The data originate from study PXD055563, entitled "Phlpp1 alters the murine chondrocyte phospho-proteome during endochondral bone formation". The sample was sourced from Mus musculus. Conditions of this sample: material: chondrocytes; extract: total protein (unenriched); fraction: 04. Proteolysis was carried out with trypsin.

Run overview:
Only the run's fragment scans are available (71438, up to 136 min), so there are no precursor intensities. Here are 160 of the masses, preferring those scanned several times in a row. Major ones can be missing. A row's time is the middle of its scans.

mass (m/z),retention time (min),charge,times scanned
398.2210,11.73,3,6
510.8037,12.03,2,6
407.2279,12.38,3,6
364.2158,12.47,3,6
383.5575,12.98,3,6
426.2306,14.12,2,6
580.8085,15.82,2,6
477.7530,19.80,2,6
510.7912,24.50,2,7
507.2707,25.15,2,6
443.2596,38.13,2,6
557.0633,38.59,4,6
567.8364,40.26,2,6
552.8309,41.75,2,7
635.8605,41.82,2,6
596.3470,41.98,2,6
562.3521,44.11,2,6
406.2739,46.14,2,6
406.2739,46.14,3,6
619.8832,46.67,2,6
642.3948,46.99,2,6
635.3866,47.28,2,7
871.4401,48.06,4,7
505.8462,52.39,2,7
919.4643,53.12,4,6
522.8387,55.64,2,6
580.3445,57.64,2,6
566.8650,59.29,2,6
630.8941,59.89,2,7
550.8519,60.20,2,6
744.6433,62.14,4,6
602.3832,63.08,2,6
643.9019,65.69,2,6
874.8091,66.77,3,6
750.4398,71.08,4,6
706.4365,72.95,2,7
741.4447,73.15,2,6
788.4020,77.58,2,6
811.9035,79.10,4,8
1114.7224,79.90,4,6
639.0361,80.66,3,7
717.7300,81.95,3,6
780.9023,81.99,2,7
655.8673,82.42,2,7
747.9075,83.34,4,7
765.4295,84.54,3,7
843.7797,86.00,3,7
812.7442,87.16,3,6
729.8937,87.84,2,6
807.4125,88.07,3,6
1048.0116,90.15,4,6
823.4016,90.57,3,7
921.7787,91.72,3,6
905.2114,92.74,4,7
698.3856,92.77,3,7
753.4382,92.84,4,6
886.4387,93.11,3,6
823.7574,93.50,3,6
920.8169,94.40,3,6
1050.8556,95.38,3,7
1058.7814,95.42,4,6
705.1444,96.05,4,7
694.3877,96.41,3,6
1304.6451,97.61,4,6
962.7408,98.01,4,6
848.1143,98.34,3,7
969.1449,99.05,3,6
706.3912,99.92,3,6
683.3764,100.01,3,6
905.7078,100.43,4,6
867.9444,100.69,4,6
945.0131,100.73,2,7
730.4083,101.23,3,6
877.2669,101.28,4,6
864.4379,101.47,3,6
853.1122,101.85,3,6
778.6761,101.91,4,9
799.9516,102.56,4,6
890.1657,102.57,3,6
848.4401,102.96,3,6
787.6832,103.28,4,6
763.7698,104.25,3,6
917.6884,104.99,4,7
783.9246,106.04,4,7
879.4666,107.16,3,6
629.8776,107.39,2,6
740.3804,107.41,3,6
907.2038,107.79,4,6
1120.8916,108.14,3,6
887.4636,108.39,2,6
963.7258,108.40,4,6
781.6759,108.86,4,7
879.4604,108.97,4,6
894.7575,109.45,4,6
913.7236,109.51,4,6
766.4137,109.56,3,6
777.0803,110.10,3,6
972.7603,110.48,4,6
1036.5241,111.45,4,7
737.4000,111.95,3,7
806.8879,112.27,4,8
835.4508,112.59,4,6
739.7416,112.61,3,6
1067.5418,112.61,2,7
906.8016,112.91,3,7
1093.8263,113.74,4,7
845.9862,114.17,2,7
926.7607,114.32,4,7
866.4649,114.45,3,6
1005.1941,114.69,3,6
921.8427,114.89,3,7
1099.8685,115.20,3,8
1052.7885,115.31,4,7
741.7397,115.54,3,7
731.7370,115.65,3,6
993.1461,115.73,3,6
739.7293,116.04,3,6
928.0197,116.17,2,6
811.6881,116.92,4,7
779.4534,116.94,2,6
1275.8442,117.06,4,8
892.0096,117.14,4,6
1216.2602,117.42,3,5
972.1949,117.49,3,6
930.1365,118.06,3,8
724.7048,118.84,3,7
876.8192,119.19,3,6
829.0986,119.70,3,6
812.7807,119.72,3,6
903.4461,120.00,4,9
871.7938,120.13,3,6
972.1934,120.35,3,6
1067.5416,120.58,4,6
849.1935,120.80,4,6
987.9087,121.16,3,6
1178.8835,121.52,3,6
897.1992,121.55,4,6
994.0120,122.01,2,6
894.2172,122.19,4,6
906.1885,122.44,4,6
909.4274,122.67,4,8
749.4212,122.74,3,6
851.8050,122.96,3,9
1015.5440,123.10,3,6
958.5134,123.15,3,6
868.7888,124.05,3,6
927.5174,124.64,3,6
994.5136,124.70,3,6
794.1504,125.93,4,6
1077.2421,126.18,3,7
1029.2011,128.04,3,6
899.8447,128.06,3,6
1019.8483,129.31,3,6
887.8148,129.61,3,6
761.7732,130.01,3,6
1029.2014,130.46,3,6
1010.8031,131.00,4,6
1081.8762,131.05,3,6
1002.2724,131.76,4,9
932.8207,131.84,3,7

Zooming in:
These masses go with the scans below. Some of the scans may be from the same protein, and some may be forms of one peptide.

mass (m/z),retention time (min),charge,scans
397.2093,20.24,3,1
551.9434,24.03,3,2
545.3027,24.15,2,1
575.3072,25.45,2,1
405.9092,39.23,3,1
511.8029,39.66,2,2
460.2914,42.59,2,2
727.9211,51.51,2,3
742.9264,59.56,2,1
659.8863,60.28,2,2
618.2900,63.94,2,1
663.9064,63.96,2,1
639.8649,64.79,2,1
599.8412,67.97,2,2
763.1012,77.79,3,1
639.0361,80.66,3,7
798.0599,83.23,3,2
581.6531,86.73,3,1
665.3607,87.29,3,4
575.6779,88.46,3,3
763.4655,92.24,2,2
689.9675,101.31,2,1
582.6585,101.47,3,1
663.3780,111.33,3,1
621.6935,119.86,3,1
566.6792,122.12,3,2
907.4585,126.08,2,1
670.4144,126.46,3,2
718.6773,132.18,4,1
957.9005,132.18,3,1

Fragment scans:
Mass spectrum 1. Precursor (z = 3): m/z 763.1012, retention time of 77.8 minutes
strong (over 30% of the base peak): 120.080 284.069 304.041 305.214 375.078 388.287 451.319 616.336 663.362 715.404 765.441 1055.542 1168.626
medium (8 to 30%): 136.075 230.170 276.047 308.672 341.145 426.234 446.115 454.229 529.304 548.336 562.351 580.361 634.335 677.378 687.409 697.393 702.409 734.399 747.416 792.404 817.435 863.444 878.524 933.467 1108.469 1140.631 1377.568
Fragment assignments:
451.319	y1 +K(+304.21)
580.361	y2 +E
765.441	y4 +GQ
878.524	y5 +I
529.304	b2 +(+304.21)-SH
616.336	b3 +S
308.672	b3++
715.404	b4 +V
1055.542	b8
1168.626	b9 +L
562.351	y2-H2O
697.393	b4-H2O
687.409	a4
1140.631	a9
341.145	int(PEGG)
454.229	int(PEGGL)
305.214	tag ion
Assignment: (+304.21)-SHSVPEGGLLQIGQEK(+304.21) [near certain, 99%]
Source protein: Pentraxin-related protein PTX3 (Ptx3, P48759)

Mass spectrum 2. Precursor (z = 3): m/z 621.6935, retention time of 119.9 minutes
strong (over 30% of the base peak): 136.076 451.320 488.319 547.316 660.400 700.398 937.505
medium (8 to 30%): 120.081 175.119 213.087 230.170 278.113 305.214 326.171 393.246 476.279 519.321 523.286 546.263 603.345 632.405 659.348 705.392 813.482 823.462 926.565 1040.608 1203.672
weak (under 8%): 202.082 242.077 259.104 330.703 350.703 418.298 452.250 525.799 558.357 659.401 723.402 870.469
Fragment assignments:
175.119	y1 +R
488.319	y4 +IIS
603.345	y5 +D
700.398	y6 +P
350.703	y6++
813.482	y7 +L
926.565	y8 +L
1040.608	y9 +N
1203.672	y10 +Y
476.279	b2 +(+304.21)-GN
547.316	b3 +A
660.400	b4 +I
823.462	b5 +Y
937.505	b6 +N
519.321	a3
632.405	a4
213.087	int(PD)
278.113	int(YN)
326.171	int(LPD)
136.076	Y immonium
305.214	tag ion
Assignment: (+304.21)-GNAIYNLLPDIISR [near certain, 99%]
Source protein: Condensin complex subunit 1 (Ncapd2, Q8K2Z4)

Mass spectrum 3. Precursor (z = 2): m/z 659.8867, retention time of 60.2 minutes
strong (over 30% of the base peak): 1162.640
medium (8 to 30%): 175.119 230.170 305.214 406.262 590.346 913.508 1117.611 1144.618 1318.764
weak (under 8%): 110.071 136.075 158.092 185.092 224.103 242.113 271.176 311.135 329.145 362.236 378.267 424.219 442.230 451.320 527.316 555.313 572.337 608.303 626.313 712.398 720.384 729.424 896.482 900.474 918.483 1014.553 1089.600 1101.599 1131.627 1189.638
Fragment assignments:
175.119	y1 +R
729.424	y7
913.508	y9 +PS
406.262	b1 +(+304.21)-T
590.346	b3 +PS
918.483	b7
158.092	y1-NH3
271.176	y2-NH3
712.398	y7-NH3
896.482	y9-NH3
572.337	b3-H2O
900.474	b7-H2O
378.267	a1
1318.764	p
224.103	int(PSG-H2O)
242.113	int(PSG)
329.145	int(SPSG)
442.230	int(PSGSL)
555.313	int(PSGSLL)
305.214	tag ion
Assignment: (+304.21)-TPSPSGSLLR [very likely, 90%]
Source protein: Nuclear factor NF-kappa-B p100 subunit (Nfkb2, Q9WTK5)

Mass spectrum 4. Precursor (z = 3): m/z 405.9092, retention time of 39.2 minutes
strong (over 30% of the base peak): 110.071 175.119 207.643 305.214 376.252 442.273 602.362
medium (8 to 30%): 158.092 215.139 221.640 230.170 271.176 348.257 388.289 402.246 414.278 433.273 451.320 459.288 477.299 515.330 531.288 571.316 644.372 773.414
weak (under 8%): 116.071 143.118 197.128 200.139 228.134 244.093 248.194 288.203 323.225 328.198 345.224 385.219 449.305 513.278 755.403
Fragment assignments:
175.119	y1 +R
288.203	y2 +L
345.224	y3 +G
515.330	y5 +GL
602.362	y6 +S
376.252	b1 +(+304.21)-A
477.299	b2 +T
158.092	y1-NH3
271.176	y2-NH3
328.198	y3-NH3
459.288	b2-H2O
348.257	a1
449.305	a2
228.134	int(GLG)
110.071	H immonium
305.214	tag ion
Assignment: (+304.21)-ATHSGLGLR [near certain, 98%]
Source protein: Neuropilin-1 (Nrp1, P97333)

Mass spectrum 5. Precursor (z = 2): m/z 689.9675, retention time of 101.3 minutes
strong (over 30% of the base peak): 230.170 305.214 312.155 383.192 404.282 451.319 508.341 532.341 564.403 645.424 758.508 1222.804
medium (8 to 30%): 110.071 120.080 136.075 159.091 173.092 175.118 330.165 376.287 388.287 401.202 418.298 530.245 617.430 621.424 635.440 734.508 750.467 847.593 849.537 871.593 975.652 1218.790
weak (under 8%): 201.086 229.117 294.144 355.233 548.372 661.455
Fragment assignments:
451.319	y1 +K(+304.21)
508.341	y2 +G
621.424	y3 +L
734.508	y4 +L
847.593	y5 +L
975.652	y6 +Q
404.282	b1 +(+304.21)-V
532.341	b2 +Q
645.424	b3 +L
758.508	b4 +L
871.593	b5 +L
376.287	a1
617.430	a3
355.233	int(QLL)
305.214	tag ion
Assignment: (+304.21)-VQLLLGK(+304.21) [near certain, 99%]
Source protein: DNA-directed RNA polymerase III subunit RPC4 (Polr3d, Q91WD1)

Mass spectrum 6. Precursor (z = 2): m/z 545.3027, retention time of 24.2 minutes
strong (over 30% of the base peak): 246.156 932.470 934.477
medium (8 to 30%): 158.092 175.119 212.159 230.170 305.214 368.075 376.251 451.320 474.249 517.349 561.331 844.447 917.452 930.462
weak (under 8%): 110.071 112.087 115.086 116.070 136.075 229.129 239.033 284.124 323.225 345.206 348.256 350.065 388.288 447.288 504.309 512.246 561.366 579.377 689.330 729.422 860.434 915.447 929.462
Fragment assignments:
175.119	y1 +R
246.156	y2 +A
376.251	b1 +(+304.21)-A
447.288	b2 +A
504.309	b3 +G
561.331	b4 +G
729.422	b6 +PA
844.447	b7 +D
158.092	y1-NH3
229.129	y2-NH3
512.246	y5-NH3
348.256	a1
284.124	int(PAD)
112.087	R-NH3 immonium
305.214	tag ion
Assignment: (+304.21)-AAGGPADAR [near certain, 99%]
Source protein: Pentraxin-related protein PTX3 (Ptx3, P48759)

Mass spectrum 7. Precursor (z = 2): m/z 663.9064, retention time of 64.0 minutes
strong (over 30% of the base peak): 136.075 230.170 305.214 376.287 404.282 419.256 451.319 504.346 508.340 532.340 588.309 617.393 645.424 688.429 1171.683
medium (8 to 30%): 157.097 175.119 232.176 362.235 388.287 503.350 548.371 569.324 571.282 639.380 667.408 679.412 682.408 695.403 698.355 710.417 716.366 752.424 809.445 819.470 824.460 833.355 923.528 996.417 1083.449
Fragment assignments:
451.319	y1 +K(+304.21)
508.340	y2 +G
639.380	y3 +M
710.417	y4 +A
824.460	y5 +N
923.528	y6 +V
404.282	b1 +(+304.21)-V
503.350	b2 +V
617.393	b3 +N
688.429	b4 +A
819.470	b5 +M
376.287	a1
305.214	tag ion
Assignment: (+304.21)-VVNAMGK(+304.21) [near certain, 99%]
Source protein: LIM and senescent cell antigen-like-containing domain protein 1 (Lims1, Q99JW4)

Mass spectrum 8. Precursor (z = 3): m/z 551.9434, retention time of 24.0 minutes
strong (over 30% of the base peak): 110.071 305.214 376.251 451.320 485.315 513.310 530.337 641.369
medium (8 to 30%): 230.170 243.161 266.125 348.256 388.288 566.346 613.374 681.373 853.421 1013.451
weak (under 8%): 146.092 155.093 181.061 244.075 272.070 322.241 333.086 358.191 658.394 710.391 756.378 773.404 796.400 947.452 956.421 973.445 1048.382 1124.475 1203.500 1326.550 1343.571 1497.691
Fragment assignments:
451.320	y1 +K(+304.21)
566.346	y2 +D
681.373	y3 +D
796.400	y4 +D
853.421	y5 +G
1013.451	y6 +C(+57.02)
376.251	b1 +(+304.21)-A
513.310	b2 +H
641.369	b3 +Q
973.445	b6 +C(+57.02)GD
1203.500	b8 +DD
1124.475	y7-NH3
956.421	b6-NH3
348.256	a1
485.315	a2
613.374	a3
266.125	int(HQ)
333.086	int(C(+57.02)GD)
110.071	H immonium
305.214	tag ion
Assignment: (+304.21)-AHQC(+57.02)GDDDK(+304.21) [near certain, 99%]
Source protein: Telomerase RNA component interacting RNase (Trir, Q9D735)

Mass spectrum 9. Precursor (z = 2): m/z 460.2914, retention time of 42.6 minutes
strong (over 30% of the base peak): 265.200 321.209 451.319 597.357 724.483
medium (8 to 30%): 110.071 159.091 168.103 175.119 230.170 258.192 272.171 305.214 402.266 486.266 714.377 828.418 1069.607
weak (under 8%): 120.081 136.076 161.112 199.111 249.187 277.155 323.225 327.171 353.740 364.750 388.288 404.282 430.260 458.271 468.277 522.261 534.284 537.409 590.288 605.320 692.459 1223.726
Fragment assignments: no ion series assigned
Assignment: unknown

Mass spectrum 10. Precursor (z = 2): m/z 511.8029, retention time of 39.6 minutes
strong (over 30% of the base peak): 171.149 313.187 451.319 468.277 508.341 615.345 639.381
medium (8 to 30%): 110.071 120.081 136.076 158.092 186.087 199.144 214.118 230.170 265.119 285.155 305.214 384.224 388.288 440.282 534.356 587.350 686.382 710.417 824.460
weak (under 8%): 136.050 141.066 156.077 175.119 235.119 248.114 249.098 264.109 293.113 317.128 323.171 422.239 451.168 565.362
Against scan 7, the neutral mass is about 304.21 Da lighter. Recurring here: that scan's y1, y2, y3, y4 and y5. Moved by the same mass: that scan's b2 to 199.144, b3 to 313.187, b4 to 384.224.
Fragment assignments:
451.319	y1 +K(+304.21)
508.341	y2 +G
639.381	y3 +M
710.417	y4 +A
824.460	y5 +N
199.144	b2 +VV
313.187	b3 +N
384.224	b4 +A
171.149	a2
158.092	int(NA-CO)
186.087	int(NA)
214.118	int(VN)
285.155	int(VNA)
317.128	int(NAM)
305.214	tag ion
Assignment: VVNAMGK(+304.21) [near certain, 98%]
Source protein: LIM and senescent cell antigen-like-containing domain protein 1 (Lims1, Q99JW4)

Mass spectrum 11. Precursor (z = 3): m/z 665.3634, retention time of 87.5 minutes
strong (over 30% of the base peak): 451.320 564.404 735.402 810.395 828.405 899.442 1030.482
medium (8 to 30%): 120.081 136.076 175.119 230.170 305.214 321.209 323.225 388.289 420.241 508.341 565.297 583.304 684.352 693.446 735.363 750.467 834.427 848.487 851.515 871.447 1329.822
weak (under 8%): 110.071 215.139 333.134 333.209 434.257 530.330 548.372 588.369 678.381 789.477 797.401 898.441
Fragment assignments:
451.320	y1 +K(+304.21)
564.404	y2 +L
693.446	y3 +E
750.467	y4 +G
851.515	y5 +T
420.241	b1 +(+304.21)-D
583.304	b2 +Y
684.352	b3 +T
828.405	b5 +SG
899.442	b6 +A
1030.482	b7 +M
565.297	b2-H2O
810.395	b5-H2O
871.447	a6
215.139	int(LT)
136.076	Y immonium
305.214	tag ion
Assignment: (+304.21)-DYTSGAMLTGELK(+304.21) [near certain, 99%]
Source protein: Tryptophan--tRNA ligase, cytoplasmic (Wars1, P32921)

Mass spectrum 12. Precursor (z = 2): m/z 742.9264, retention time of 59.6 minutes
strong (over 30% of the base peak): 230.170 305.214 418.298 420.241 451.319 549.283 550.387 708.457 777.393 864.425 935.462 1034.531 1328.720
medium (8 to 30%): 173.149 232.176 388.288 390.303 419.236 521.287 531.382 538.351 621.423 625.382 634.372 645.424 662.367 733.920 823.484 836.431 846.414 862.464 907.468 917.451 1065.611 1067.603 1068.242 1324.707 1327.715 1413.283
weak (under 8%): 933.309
Fragment assignments:
451.319	y1 +K(+304.21)
550.387	y2 +V
621.423	y3 +A
708.457	y4 +S
823.484	y5 +D
1065.611	y7 +EI
420.241	b1 +(+304.21)-D
549.283	b2 +E
662.367	b3 +I
777.393	b4 +D
864.425	b5 +S
935.462	b6 +A
1034.531	b7 +V
846.414	b5-H2O
917.451	b6-H2O
521.287	a2
634.372	a3
836.431	a5
907.468	a6
733.920	p-H2O++
305.214	tag ion
Assignment: (+304.21)-DEIDSAVK(+304.21) [near certain, 99%]
Source protein: Tryptophan--tRNA ligase, cytoplasmic (Wars1, P32921)

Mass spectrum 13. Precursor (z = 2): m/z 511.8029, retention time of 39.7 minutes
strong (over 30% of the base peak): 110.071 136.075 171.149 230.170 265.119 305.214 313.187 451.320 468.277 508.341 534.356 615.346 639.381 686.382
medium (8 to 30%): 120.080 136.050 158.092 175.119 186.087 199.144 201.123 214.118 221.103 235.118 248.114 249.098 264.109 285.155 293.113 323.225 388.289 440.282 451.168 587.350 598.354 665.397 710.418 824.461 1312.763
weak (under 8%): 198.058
Same precursor as scan 10 and at about the same time. Recurring here: scan 10's b2, b3, y1, y2, y3, y4 and y5.
Fragment assignments:
451.320	y1 +K(+304.21)
508.341	y2 +G
639.381	y3 +M
710.418	y4 +A
824.461	y5 +N
199.144	b2 +VV
313.187	b3 +N
171.149	a2
285.155	int(VNA)
305.214	tag ion
Assignment: VVNAMGK(+304.21) [near certain, 99%]
Source protein: LIM and senescent cell antigen-like-containing domain protein 1 (Lims1, Q99JW4)

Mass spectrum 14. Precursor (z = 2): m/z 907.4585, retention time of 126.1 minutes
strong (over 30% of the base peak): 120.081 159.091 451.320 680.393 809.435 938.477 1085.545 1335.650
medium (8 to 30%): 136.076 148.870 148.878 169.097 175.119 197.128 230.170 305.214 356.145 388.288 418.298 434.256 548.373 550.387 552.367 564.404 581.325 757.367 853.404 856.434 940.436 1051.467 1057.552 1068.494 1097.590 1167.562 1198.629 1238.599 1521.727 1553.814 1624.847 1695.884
Fragment assignments: no ion series assigned
Assignment: unidentified

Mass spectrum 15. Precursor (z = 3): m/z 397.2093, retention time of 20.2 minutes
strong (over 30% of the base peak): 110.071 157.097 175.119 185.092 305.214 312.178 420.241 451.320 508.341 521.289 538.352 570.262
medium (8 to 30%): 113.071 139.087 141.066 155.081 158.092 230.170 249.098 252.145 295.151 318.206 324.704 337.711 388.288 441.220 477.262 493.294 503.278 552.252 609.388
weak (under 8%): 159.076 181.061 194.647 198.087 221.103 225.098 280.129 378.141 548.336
Fragment assignments:
175.119	y1 +R
312.178	y2 +H
441.220	y3 +E
570.262	y4 +E
420.241	b1 +(+304.21)-D
521.289	b2 +T
158.092	y1-NH3
295.151	y2-NH3
552.252	y4-H2O
503.278	b2-H2O
493.294	a2
110.071	H immonium
305.214	tag ion
Assignment: (+304.21)-DTVEEHR [near certain, 99%]
Source protein: Tryptophan--tRNA ligase, cytoplasmic (Wars1, P32921)

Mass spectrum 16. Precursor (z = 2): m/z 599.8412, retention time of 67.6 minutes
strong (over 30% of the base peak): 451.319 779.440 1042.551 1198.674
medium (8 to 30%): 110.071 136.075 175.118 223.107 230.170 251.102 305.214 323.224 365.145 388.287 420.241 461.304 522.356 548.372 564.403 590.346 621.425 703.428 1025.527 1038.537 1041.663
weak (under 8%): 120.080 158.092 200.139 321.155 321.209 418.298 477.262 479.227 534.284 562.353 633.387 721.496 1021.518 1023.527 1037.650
Fragment assignments:
175.118	y1 +R
779.440	y7
420.241	b1 +(+304.21)-D
590.346	b3 +AV
703.428	b4 +L
158.092	y1-NH3
479.227	y4-NH3
562.353	a3
1198.674	p
120.080	F immonium
305.214	tag ion
Assignment: (+304.21)-DAVLSSFR [very likely, 90%]
Source protein: Sialoadhesin (Siglec1, Q62230)

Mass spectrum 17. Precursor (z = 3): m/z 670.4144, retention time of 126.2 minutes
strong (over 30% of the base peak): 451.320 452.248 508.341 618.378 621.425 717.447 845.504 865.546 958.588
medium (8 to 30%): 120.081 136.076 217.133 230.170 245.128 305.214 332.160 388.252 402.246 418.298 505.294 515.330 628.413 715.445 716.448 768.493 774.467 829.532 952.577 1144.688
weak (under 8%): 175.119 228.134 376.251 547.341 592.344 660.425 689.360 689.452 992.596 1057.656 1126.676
Fragment assignments:
451.320	y1 +K(+304.21)
508.341	y2 +G
621.425	y3 +L
768.493	y4 +F
865.546	y5 +P
952.577	y6 +S
376.251	b1 +(+304.21)-A
505.294	b2 +E
618.378	b3 +L
717.447	b4 +V
845.504	b5 +Q
958.588	b6 +L
1057.656	b7 +V
1144.688	b8 +S
1126.676	b8-H2O
689.452	a4
217.133	int(PF-CO)
228.134	int(VQ)
245.128	int(PF)
332.160	int(SPF)
120.081	F immonium
305.214	tag ion
Assignment: (+304.21)-AELVQLVSPFLGK(+304.21) [near certain, 99%]
Source protein: Paired amphipathic helix protein Sin3a (Sin3a, Q60520)

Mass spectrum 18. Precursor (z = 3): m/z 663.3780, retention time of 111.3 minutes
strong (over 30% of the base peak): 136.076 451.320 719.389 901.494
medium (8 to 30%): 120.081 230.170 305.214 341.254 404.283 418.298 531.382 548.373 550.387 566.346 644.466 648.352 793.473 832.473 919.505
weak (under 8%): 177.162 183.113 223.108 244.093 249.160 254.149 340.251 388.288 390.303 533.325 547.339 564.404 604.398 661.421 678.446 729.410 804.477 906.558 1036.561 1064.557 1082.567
Fragment assignments:
451.320	y1 +K(+304.21)
550.387	y2 +V
678.446	y3 +Q
793.473	y4 +D
906.558	y5 +L
404.283	b1 +(+304.21)-V
533.325	b2 +E
648.352	b3 +D
719.389	b4 +A
832.473	b5 +L
919.505	b6 +S
1082.567	b7 +Y
661.421	y3-NH3
901.494	b6-H2O
1064.557	b7-H2O
804.477	a5
244.093	int(DQ)
136.076	Y immonium
305.214	tag ion
Assignment: (+304.21)-VEDALSYLDQVK(+304.21) [near certain, 99%]
Source protein: Paired amphipathic helix protein Sin3a (Sin3a, Q60520)

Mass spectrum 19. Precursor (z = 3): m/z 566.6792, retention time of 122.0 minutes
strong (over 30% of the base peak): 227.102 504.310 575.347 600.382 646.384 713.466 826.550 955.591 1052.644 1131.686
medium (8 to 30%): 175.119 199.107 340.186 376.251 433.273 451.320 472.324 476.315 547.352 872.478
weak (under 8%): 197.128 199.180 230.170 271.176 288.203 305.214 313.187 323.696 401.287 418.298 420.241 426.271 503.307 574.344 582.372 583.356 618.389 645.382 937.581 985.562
Fragment assignments:
175.119	y1 +R
288.203	y2 +L
401.287	y3 +L
472.324	y4 +A
600.382	y5 +Q
713.466	y6 +L
826.550	y7 +L
955.591	y8 +E
1052.644	y9 +P
376.251	b1 +(+304.21)-A
433.273	b2 +G
504.310	b3 +A
575.347	b4 +A
646.384	b5 +A
872.478	b7 +PE
985.562	b8 +L
271.176	y2-NH3
583.356	y5-NH3
937.581	y8-H2O
476.315	a3
547.352	a4
618.389	a5
199.107	int(PE-CO)
227.102	int(PE)
313.187	int(LQA)
340.186	int(PEL)
426.271	int(LLQA)
305.214	tag ion
Assignment: (+304.21)-AGAAAPELLQALLR [near certain, 99%]
Source protein: Nuclear factor NF-kappa-B p100 subunit (Nfkb2, Q9WTK5)

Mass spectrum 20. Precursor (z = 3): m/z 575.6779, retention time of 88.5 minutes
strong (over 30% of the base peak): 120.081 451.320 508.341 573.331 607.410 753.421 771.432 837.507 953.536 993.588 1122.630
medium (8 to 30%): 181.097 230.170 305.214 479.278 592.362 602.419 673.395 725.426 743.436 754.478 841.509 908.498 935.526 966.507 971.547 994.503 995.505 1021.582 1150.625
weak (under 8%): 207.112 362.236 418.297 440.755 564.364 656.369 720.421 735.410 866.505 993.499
Fragment assignments:
451.320	y1 +K(+304.21)
508.341	y2 +G
607.410	y3 +V
754.478	y4 +F
841.509	y5 +S
362.236	b1 +(+304.21)-G
573.331	b4 +GPG
771.432	b6 +PT
971.547	b8 +LS
673.395	y11-H2O++
753.421	b6-H2O
866.505	b7-H2O
953.536	b8-H2O
743.436	a6
120.081	F immonium
305.214	tag ion
Assignment: (+304.21)-GGPGPTLSFVGK(+304.21) [near certain, 99%]
Source protein: Telomerase RNA component interacting RNase (Trir, Q9D735)

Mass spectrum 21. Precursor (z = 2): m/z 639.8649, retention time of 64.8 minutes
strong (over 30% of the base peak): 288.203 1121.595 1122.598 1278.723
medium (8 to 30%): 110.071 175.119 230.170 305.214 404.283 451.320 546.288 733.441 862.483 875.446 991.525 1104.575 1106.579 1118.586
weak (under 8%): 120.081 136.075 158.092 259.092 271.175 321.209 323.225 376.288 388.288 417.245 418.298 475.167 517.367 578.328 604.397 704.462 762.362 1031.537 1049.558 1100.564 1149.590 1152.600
Fragment assignments:
175.119	y1 +R
288.203	y2 +I
417.245	y3 +E
546.288	y4 +E
762.362	y6 +SE
875.446	y7 +L
404.283	b1 +(+304.21)-V
517.367	b2 +L
604.397	b3 +S
733.441	b4 +E
862.483	b5 +E
991.525	b6 +E
158.092	y1-NH3
271.175	y2-NH3
376.288	a1
1278.723	p
475.167	int(SEEE)
305.214	tag ion
Assignment: (+304.21)-VLSEEEIR [near certain, 99%]
Source protein: Pentraxin-related protein PTX3 (Ptx3, P48759)

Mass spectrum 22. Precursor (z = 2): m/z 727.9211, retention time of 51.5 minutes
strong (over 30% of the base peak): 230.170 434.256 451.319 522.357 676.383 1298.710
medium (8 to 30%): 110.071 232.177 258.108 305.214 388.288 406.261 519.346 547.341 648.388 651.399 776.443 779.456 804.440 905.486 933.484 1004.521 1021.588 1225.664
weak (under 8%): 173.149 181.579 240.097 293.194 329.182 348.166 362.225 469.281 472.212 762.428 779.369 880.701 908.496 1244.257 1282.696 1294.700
Fragment assignments:
451.319	y1 +K(+304.21)
522.357	y2 +A
651.399	y3 +E
779.456	y4 +Q
908.496	y5 +E
1021.588	y6 +L
434.256	b1 +(+304.21)-E
547.341	b2 +L
676.383	b3 +E
804.440	b4 +Q
933.484	b5 +E
1004.521	b6 +A
762.428	y4-NH3
406.261	a1
519.346	a2
648.388	a3
776.443	a4
905.486	a5
240.097	int(EQ-H2O)
258.108	int(EQ)
305.214	tag ion
Assignment: (+304.21)-ELEQEAK(+304.21) [near certain, 99%]
Source protein: Nuclear factor NF-kappa-B p100 subunit (Nfkb2, Q9WTK5) (or a close relative)

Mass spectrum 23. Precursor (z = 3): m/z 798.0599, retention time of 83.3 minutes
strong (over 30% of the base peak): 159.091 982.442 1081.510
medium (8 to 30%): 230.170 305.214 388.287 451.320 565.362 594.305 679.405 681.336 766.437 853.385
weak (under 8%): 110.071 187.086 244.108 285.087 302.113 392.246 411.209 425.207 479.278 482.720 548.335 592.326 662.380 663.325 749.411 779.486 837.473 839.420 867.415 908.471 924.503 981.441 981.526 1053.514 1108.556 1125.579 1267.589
Fragment assignments:
451.320	y1 +K(+304.21)
565.362	y2 +N
679.405	y3 +N
766.437	y4 +S
837.473	y5 +A
924.503	y6 +S
981.526	y7 +G
1125.579	y9 +GS
392.246	b1 +(+304.21)-S
479.278	b2 +S
594.305	b3 +D
681.336	b4 +S
867.415	b5 +W
982.442	b6 +D
1081.510	b7 +V
1267.589	b8 +W
548.335	y2-NH3
662.380	y3-NH3
749.411	y4-NH3
1108.556	y9-NH3
663.325	b4-H2O
839.420	a5
1053.514	a7
244.108	int(WG)
302.113	int(WD)
159.091	W immonium
305.214	tag ion
Assignment: (+304.21)-SSDSWDVWGSGSASNNK(+304.21) [near certain, 99%]
Source protein: ADP-ribosylation factor GTPase-activating protein 1 (Arfgap1, Q9EPJ9)

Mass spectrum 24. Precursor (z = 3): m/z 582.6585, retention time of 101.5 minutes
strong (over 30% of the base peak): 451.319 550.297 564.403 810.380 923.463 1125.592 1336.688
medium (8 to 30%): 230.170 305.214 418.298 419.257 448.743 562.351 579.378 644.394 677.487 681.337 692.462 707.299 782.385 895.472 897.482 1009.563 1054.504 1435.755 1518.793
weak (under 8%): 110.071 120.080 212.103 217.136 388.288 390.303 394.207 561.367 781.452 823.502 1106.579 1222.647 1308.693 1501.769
Fragment assignments:
451.319	y1 +K(+304.21)
579.378	y2 +Q
692.462	y3 +I
823.502	y4 +M
419.257	b1 +(+304.21)-N
550.297	b2 +M
681.337	b3 +M
810.380	b4 +E
923.463	b5 +I
1054.504	b6 +M
561.367	y2-H2O
562.351	y2-NH3
782.385	a4
895.472	a5
305.214	tag ion
Assignment: (+304.21)-NMMEIMIQK(+304.21) [near certain, 99%]
Source protein: Nuclear factor NF-kappa-B p100 subunit (Nfkb2, Q9WTK5)

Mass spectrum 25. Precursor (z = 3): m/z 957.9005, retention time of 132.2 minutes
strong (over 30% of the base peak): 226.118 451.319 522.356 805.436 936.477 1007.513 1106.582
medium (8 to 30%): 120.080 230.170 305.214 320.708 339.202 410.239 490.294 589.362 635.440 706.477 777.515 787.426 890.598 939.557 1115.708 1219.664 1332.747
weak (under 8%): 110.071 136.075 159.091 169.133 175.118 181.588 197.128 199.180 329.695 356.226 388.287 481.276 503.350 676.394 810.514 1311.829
Fragment assignments:
451.319	y1 +K(+304.21)
522.356	y2 +A
635.440	y3 +L
706.477	y4 +A
777.515	y5 +A
890.598	y6 +I
1115.708	y8 +PQ
1311.829	y10 +PV
490.294	b2 +(+304.21)-GQ
589.362	b3 +V
676.394	b4 +S
805.436	b5 +E
936.477	b6 +M
1007.513	b7 +A
1106.582	b8 +V
1219.664	b9 +L
1332.747	b10 +L
787.426	b5-H2O
169.133	int(PV-CO)
197.128	int(PV)
226.118	int(PQ)
339.202	int(PQI)
410.239	int(PQIA)
481.276	int(PQIAA)
305.214	tag ion
Assignment: (+304.21)-GQVSEMAVLLIDPVPQIAALAK(+304.21) [near certain, 99%]
Source protein: Condensin complex subunit 1 (Ncapd2, Q8K2Z4)

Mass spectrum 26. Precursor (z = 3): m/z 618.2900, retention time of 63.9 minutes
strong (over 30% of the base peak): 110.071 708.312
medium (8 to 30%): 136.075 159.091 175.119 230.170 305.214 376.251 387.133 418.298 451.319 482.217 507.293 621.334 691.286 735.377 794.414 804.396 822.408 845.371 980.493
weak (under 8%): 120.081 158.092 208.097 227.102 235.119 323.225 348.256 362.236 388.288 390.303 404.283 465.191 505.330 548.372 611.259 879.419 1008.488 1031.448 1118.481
Fragment assignments:
175.119	y1 +R
482.217	y3 +C(+57.02)F
611.259	y4 +E
708.312	y5 +P
845.371	y6 +H
1031.448	y7 +W
1118.481	y8 +S
376.251	b1 +(+304.21)-A
507.293	b2 +M
621.334	b3 +N
735.377	b4 +N
822.408	b5 +S
1008.488	b6 +W
158.092	y1-NH3
465.191	y3-NH3
691.286	y5-NH3
804.396	b5-H2O
348.256	a1
794.414	a5
980.493	a6
227.102	int(PE)
235.119	int(HP)
387.133	int(PEC(+57.02))
110.071	H immonium
120.081	F immonium
159.091	W immonium
305.214	tag ion
Assignment: (+304.21)-AMNNSWHPEC(+57.02)FR [near certain, 99%]
Source protein: LIM and senescent cell antigen-like-containing domain protein 1 (Lims1, Q99JW4)

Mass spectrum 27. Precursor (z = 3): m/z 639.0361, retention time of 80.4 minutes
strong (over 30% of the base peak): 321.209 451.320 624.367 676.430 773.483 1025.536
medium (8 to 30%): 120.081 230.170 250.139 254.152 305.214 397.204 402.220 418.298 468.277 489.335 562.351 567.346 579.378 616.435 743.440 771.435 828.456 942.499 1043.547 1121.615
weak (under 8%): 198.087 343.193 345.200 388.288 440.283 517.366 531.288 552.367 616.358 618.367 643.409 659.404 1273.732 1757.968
Fragment assignments:
451.320	y1 +K(+304.21)
579.378	y2 +Q
676.430	y3 +P
773.483	y4 +P
468.277	b1 +(+304.21)-Y
567.346	b2 +V
624.367	b3 +G
771.435	b4 +F
828.456	b5 +G
942.499	b6 +N
1043.547	b7 +T
562.351	y2-NH3
659.404	y3-NH3
1273.732	y9-H2O
1025.536	b7-H2O
440.283	a1
743.440	a4
120.081	F immonium
305.214	tag ion
Assignment: (+304.21)-YVGFGNTVPPQK(+304.21) [near certain, 99%]
Source protein: ADP-ribosylation factor GTPase-activating protein 1 (Arfgap1, Q9EPJ9)

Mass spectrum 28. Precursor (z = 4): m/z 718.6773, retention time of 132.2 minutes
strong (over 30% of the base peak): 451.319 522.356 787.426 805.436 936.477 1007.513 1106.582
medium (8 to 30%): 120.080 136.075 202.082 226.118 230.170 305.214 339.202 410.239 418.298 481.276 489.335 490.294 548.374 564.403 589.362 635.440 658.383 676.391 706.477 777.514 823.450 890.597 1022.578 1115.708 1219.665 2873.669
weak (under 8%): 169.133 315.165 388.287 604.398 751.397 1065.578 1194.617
The same neutral mass as scan 25, in a different charge state and at about the same time. Recurring here: that scan's b9, y1, y2, y3, y4, y5, y6 and y8.
Fragment assignments:
451.319	y1 +K(+304.21)
522.356	y2 +A
635.440	y3 +L
706.477	y4 +A
777.514	y5 +A
890.597	y6 +I
1115.708	y8 +PQ
490.294	b2 +(+304.21)-GQ
589.362	b3 +V
676.391	b4 +S
805.436	b5 +E
936.477	b6 +M
1007.513	b7 +A
1106.582	b8 +V
1219.665	b9 +L
658.383	b4-H2O
787.426	b5-H2O
226.118	int(PQ)
315.165	int(QVS)
339.202	int(PQI)
410.239	int(PQIA)
481.276	int(PQIAA)
305.214	tag ion
Assignment: (+304.21)-GQVSEMAVLLIDPVPQIAALAK(+304.21) [near certain, 99%]
Source protein: Condensin complex subunit 1 (Ncapd2, Q8K2Z4)

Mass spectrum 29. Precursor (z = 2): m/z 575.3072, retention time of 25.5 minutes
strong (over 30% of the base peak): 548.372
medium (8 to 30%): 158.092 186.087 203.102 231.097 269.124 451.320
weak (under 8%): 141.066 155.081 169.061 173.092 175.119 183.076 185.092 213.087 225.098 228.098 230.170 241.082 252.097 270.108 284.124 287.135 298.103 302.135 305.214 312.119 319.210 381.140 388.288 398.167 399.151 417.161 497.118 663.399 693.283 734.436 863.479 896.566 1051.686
Fragment assignments:
451.320	y1 +K(+304.21)
548.372	y2 +P
663.399	y3 +D
734.436	y4 +A
863.479	y5 +E
186.087	b2 +NA
287.135	b3 +T
169.061	b2-NH3
269.124	b3-H2O
270.108	b3-NH3
398.167	b4-H2O
399.151	b4-NH3
158.092	a2
155.081	int(AT-H2O)
173.092	int(AT)
185.092	int(DP-CO)
203.102	int(TE-CO)
213.087	int(DP)
231.097	int(TE)
284.124	int(ADP)
302.135	int(ATE)
417.161	int(TEAD)
305.214	tag ion
Assignment: NATEADPK(+304.21) [near certain, 99%]
Source protein: Condensin complex subunit 1 (Ncapd2, Q8K2Z4)

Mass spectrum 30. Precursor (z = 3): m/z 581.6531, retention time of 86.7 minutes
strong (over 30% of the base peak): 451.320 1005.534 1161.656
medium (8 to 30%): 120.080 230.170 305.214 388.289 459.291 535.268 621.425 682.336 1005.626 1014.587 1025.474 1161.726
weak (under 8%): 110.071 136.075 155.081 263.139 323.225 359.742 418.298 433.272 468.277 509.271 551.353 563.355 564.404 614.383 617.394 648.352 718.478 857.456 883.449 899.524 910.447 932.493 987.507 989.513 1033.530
Fragment assignments:
451.320	y1 +K(+304.21)
564.404	y2 +L
621.425	y3 +G
718.478	y4 +P
359.742	y4++
535.268	b2 +(+304.21)-DD
682.336	b3 +F
910.447	b5 +ID
1025.474	b6 +D
120.080	F immonium
305.214	tag ion
Assignment: (+304.21)-DDFIDDPGLK(+304.21) [near certain, 99%]
Source protein: DNA-directed RNA polymerase III subunit RPC4 (Polr3d, Q91WD1)

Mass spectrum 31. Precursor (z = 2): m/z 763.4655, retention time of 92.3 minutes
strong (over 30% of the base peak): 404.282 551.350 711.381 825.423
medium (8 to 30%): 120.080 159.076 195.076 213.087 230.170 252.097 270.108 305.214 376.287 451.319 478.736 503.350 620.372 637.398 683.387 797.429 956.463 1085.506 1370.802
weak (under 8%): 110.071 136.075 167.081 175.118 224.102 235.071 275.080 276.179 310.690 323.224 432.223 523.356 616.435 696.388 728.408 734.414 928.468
Fragment assignments:
451.319	y1 +K(+304.21)
637.398	y2 +W
404.282	b1 +(+304.21)-V
503.350	b2 +V
616.435	b3 +L
620.372	y2-NH3
734.414	y3-H2O
376.287	a1
305.214	tag ion
Assignment: (+304.21)-VVLTGDWK(+304.21) [near certain, 98%]
Source protein: Phosphatidylserine decarboxylase proenzyme, mitochondrial (Pisd, Q8BSF4)

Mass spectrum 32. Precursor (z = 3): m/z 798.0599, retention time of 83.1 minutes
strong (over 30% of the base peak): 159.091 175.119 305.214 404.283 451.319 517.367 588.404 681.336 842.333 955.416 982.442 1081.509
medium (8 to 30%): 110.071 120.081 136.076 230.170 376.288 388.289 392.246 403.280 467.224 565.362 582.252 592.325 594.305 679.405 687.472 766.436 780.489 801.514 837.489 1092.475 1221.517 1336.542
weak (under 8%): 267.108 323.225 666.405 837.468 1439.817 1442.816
Same precursor as scan 23 and at about the same time. Recurring here: that scan's b4, b6, b7, y1, y2, y3, y4 and y5.
Fragment assignments:
451.319	y1 +K(+304.21)
565.362	y2 +N
679.405	y3 +N
766.436	y4 +S
837.468	y5 +A
392.246	b1 +(+304.21)-S
594.305	b3 +SD
681.336	b4 +S
982.442	b6 +WD
1081.509	b7 +V
159.091	W immonium
305.214	tag ion
Assignment: (+304.21)-SSDSWDVWGSGSASNNK(+304.21) [near certain, 99%]
Source protein: ADP-ribosylation factor GTPase-activating protein 1 (Arfgap1, Q9EPJ9)

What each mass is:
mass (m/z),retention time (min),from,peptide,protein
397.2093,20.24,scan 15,(+304.21)-DTVEEHR,Wars1
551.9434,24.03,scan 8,(+304.21)-AHQC(+57.02)GDDDK(+304.21),Trir
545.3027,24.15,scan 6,(+304.21)-AAGGPADAR,Ptx3
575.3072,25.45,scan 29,NATEADPK(+304.21),Ncapd2
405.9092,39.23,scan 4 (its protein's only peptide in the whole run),(+304.21)-ATHSGLGLR,Nrp1 (rests on one peptide)
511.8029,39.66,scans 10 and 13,VVNAMGK(+304.21),Lims1
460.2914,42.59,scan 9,unknown,-
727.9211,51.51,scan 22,(+304.21)-ELEQEAK(+304.21),Nfkb2 (or a close relative)
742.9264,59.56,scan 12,(+304.21)-DEIDSAVK(+304.21),Wars1
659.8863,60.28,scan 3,(+304.21)-TPSPSGSLLR,Nfkb2
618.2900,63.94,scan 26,(+304.21)-AMNNSWHPEC(+57.02)FR,Lims1
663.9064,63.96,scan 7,(+304.21)-VVNAMGK(+304.21),Lims1
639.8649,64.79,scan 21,(+304.21)-VLSEEEIR,Ptx3
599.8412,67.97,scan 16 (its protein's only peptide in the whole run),(+304.21)-DAVLSSFR,Siglec1 (rests on one peptide)
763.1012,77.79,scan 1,(+304.21)-SHSVPEGGLLQIGQEK(+304.21),Ptx3
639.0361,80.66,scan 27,(+304.21)-YVGFGNTVPPQK(+304.21),Arfgap1
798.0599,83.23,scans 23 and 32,(+304.21)-SSDSWDVWGSGSASNNK(+304.21),Arfgap1
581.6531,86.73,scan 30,(+304.21)-DDFIDDPGLK(+304.21),Polr3d
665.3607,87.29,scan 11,(+304.21)-DYTSGAMLTGELK(+304.21),Wars1
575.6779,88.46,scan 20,(+304.21)-GGPGPTLSFVGK(+304.21),Trir
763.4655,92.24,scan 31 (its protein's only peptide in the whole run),(+304.21)-VVLTGDWK(+304.21),Pisd (rests on one peptide)
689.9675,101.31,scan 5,(+304.21)-VQLLLGK(+304.21),Polr3d
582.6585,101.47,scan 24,(+304.21)-NMMEIMIQK(+304.21),Nfkb2
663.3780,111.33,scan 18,(+304.21)-VEDALSYLDQVK(+304.21),Sin3a
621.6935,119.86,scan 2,(+304.21)-GNAIYNLLPDIISR,Ncapd2
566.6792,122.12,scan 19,(+304.21)-AGAAAPELLQALLR,Nfkb2
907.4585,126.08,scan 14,unknown,-
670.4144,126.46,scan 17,(+304.21)-AELVQLVSPFLGK(+304.21),Sin3a
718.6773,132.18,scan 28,(+304.21)-GQVSEMAVLLIDPVPQIAALAK(+304.21),Ncapd2
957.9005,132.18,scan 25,(+304.21)-GQVSEMAVLLIDPVPQIAALAK(+304.21),Ncapd2

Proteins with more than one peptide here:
- Scans 1, 6 and 21: 3 peptides of Pentraxin-related protein PTX3 (Ptx3, P48759). These scans cover residues 104-112, 299-314 and 342-349 of its 381 residues.
- Scans 2, 25, 28 and 29: 3 peptides of Condensin complex subunit 1 (Ncapd2, Q8K2Z4). These scans cover residues 894-901, 1119-1140 and 1150-1163 of its 1392 residues.
- Scans 3, 19, 22 and 24: 4 peptides of Nuclear factor NF-kappa-B p100 subunit (Nfkb2, Q9WTK5). These scans cover residues 145-153, 173-179, 570-583 and 810-819 of its 899 residues. 1 of the peptides could also come from a close relative.
- Scans 5 and 30: 2 peptides of DNA-directed RNA polymerase III subunit RPC4 (Polr3d, Q91WD1). These scans cover residues 161-170 and 337-343 of its 398 residues.
- Scans 7, 10, 13 and 26: 2 peptides of LIM and senescent cell antigen-like-containing domain protein 1 (Lims1, Q99JW4). These scans cover residues 85-96 and 204-210 of its 325 residues.
- Scans 8 and 20: 2 peptides of Telomerase RNA component interacting RNase (Trir, Q9D735). These scans cover residues 104-115 and 159-167 of its 173 residues.
- Scans 11, 12 and 15: 3 peptides of Tryptophan--tRNA ligase, cytoplasmic (Wars1, P32921). These scans cover residues 38-45, 386-392 and 423-435 of its 481 residues.
- Scans 17 and 18: 2 peptides of Paired amphipathic helix protein Sin3a (Sin3a, Q60520). These scans cover residues 123-134 and 499-511 of its 1274 residues.
- Scans 23, 27 and 32: 2 peptides of ADP-ribosylation factor GTPase-activating protein 1 (Arfgap1, Q9EPJ9). These scans cover residues 183-194 and 359-375 of its 414 residues.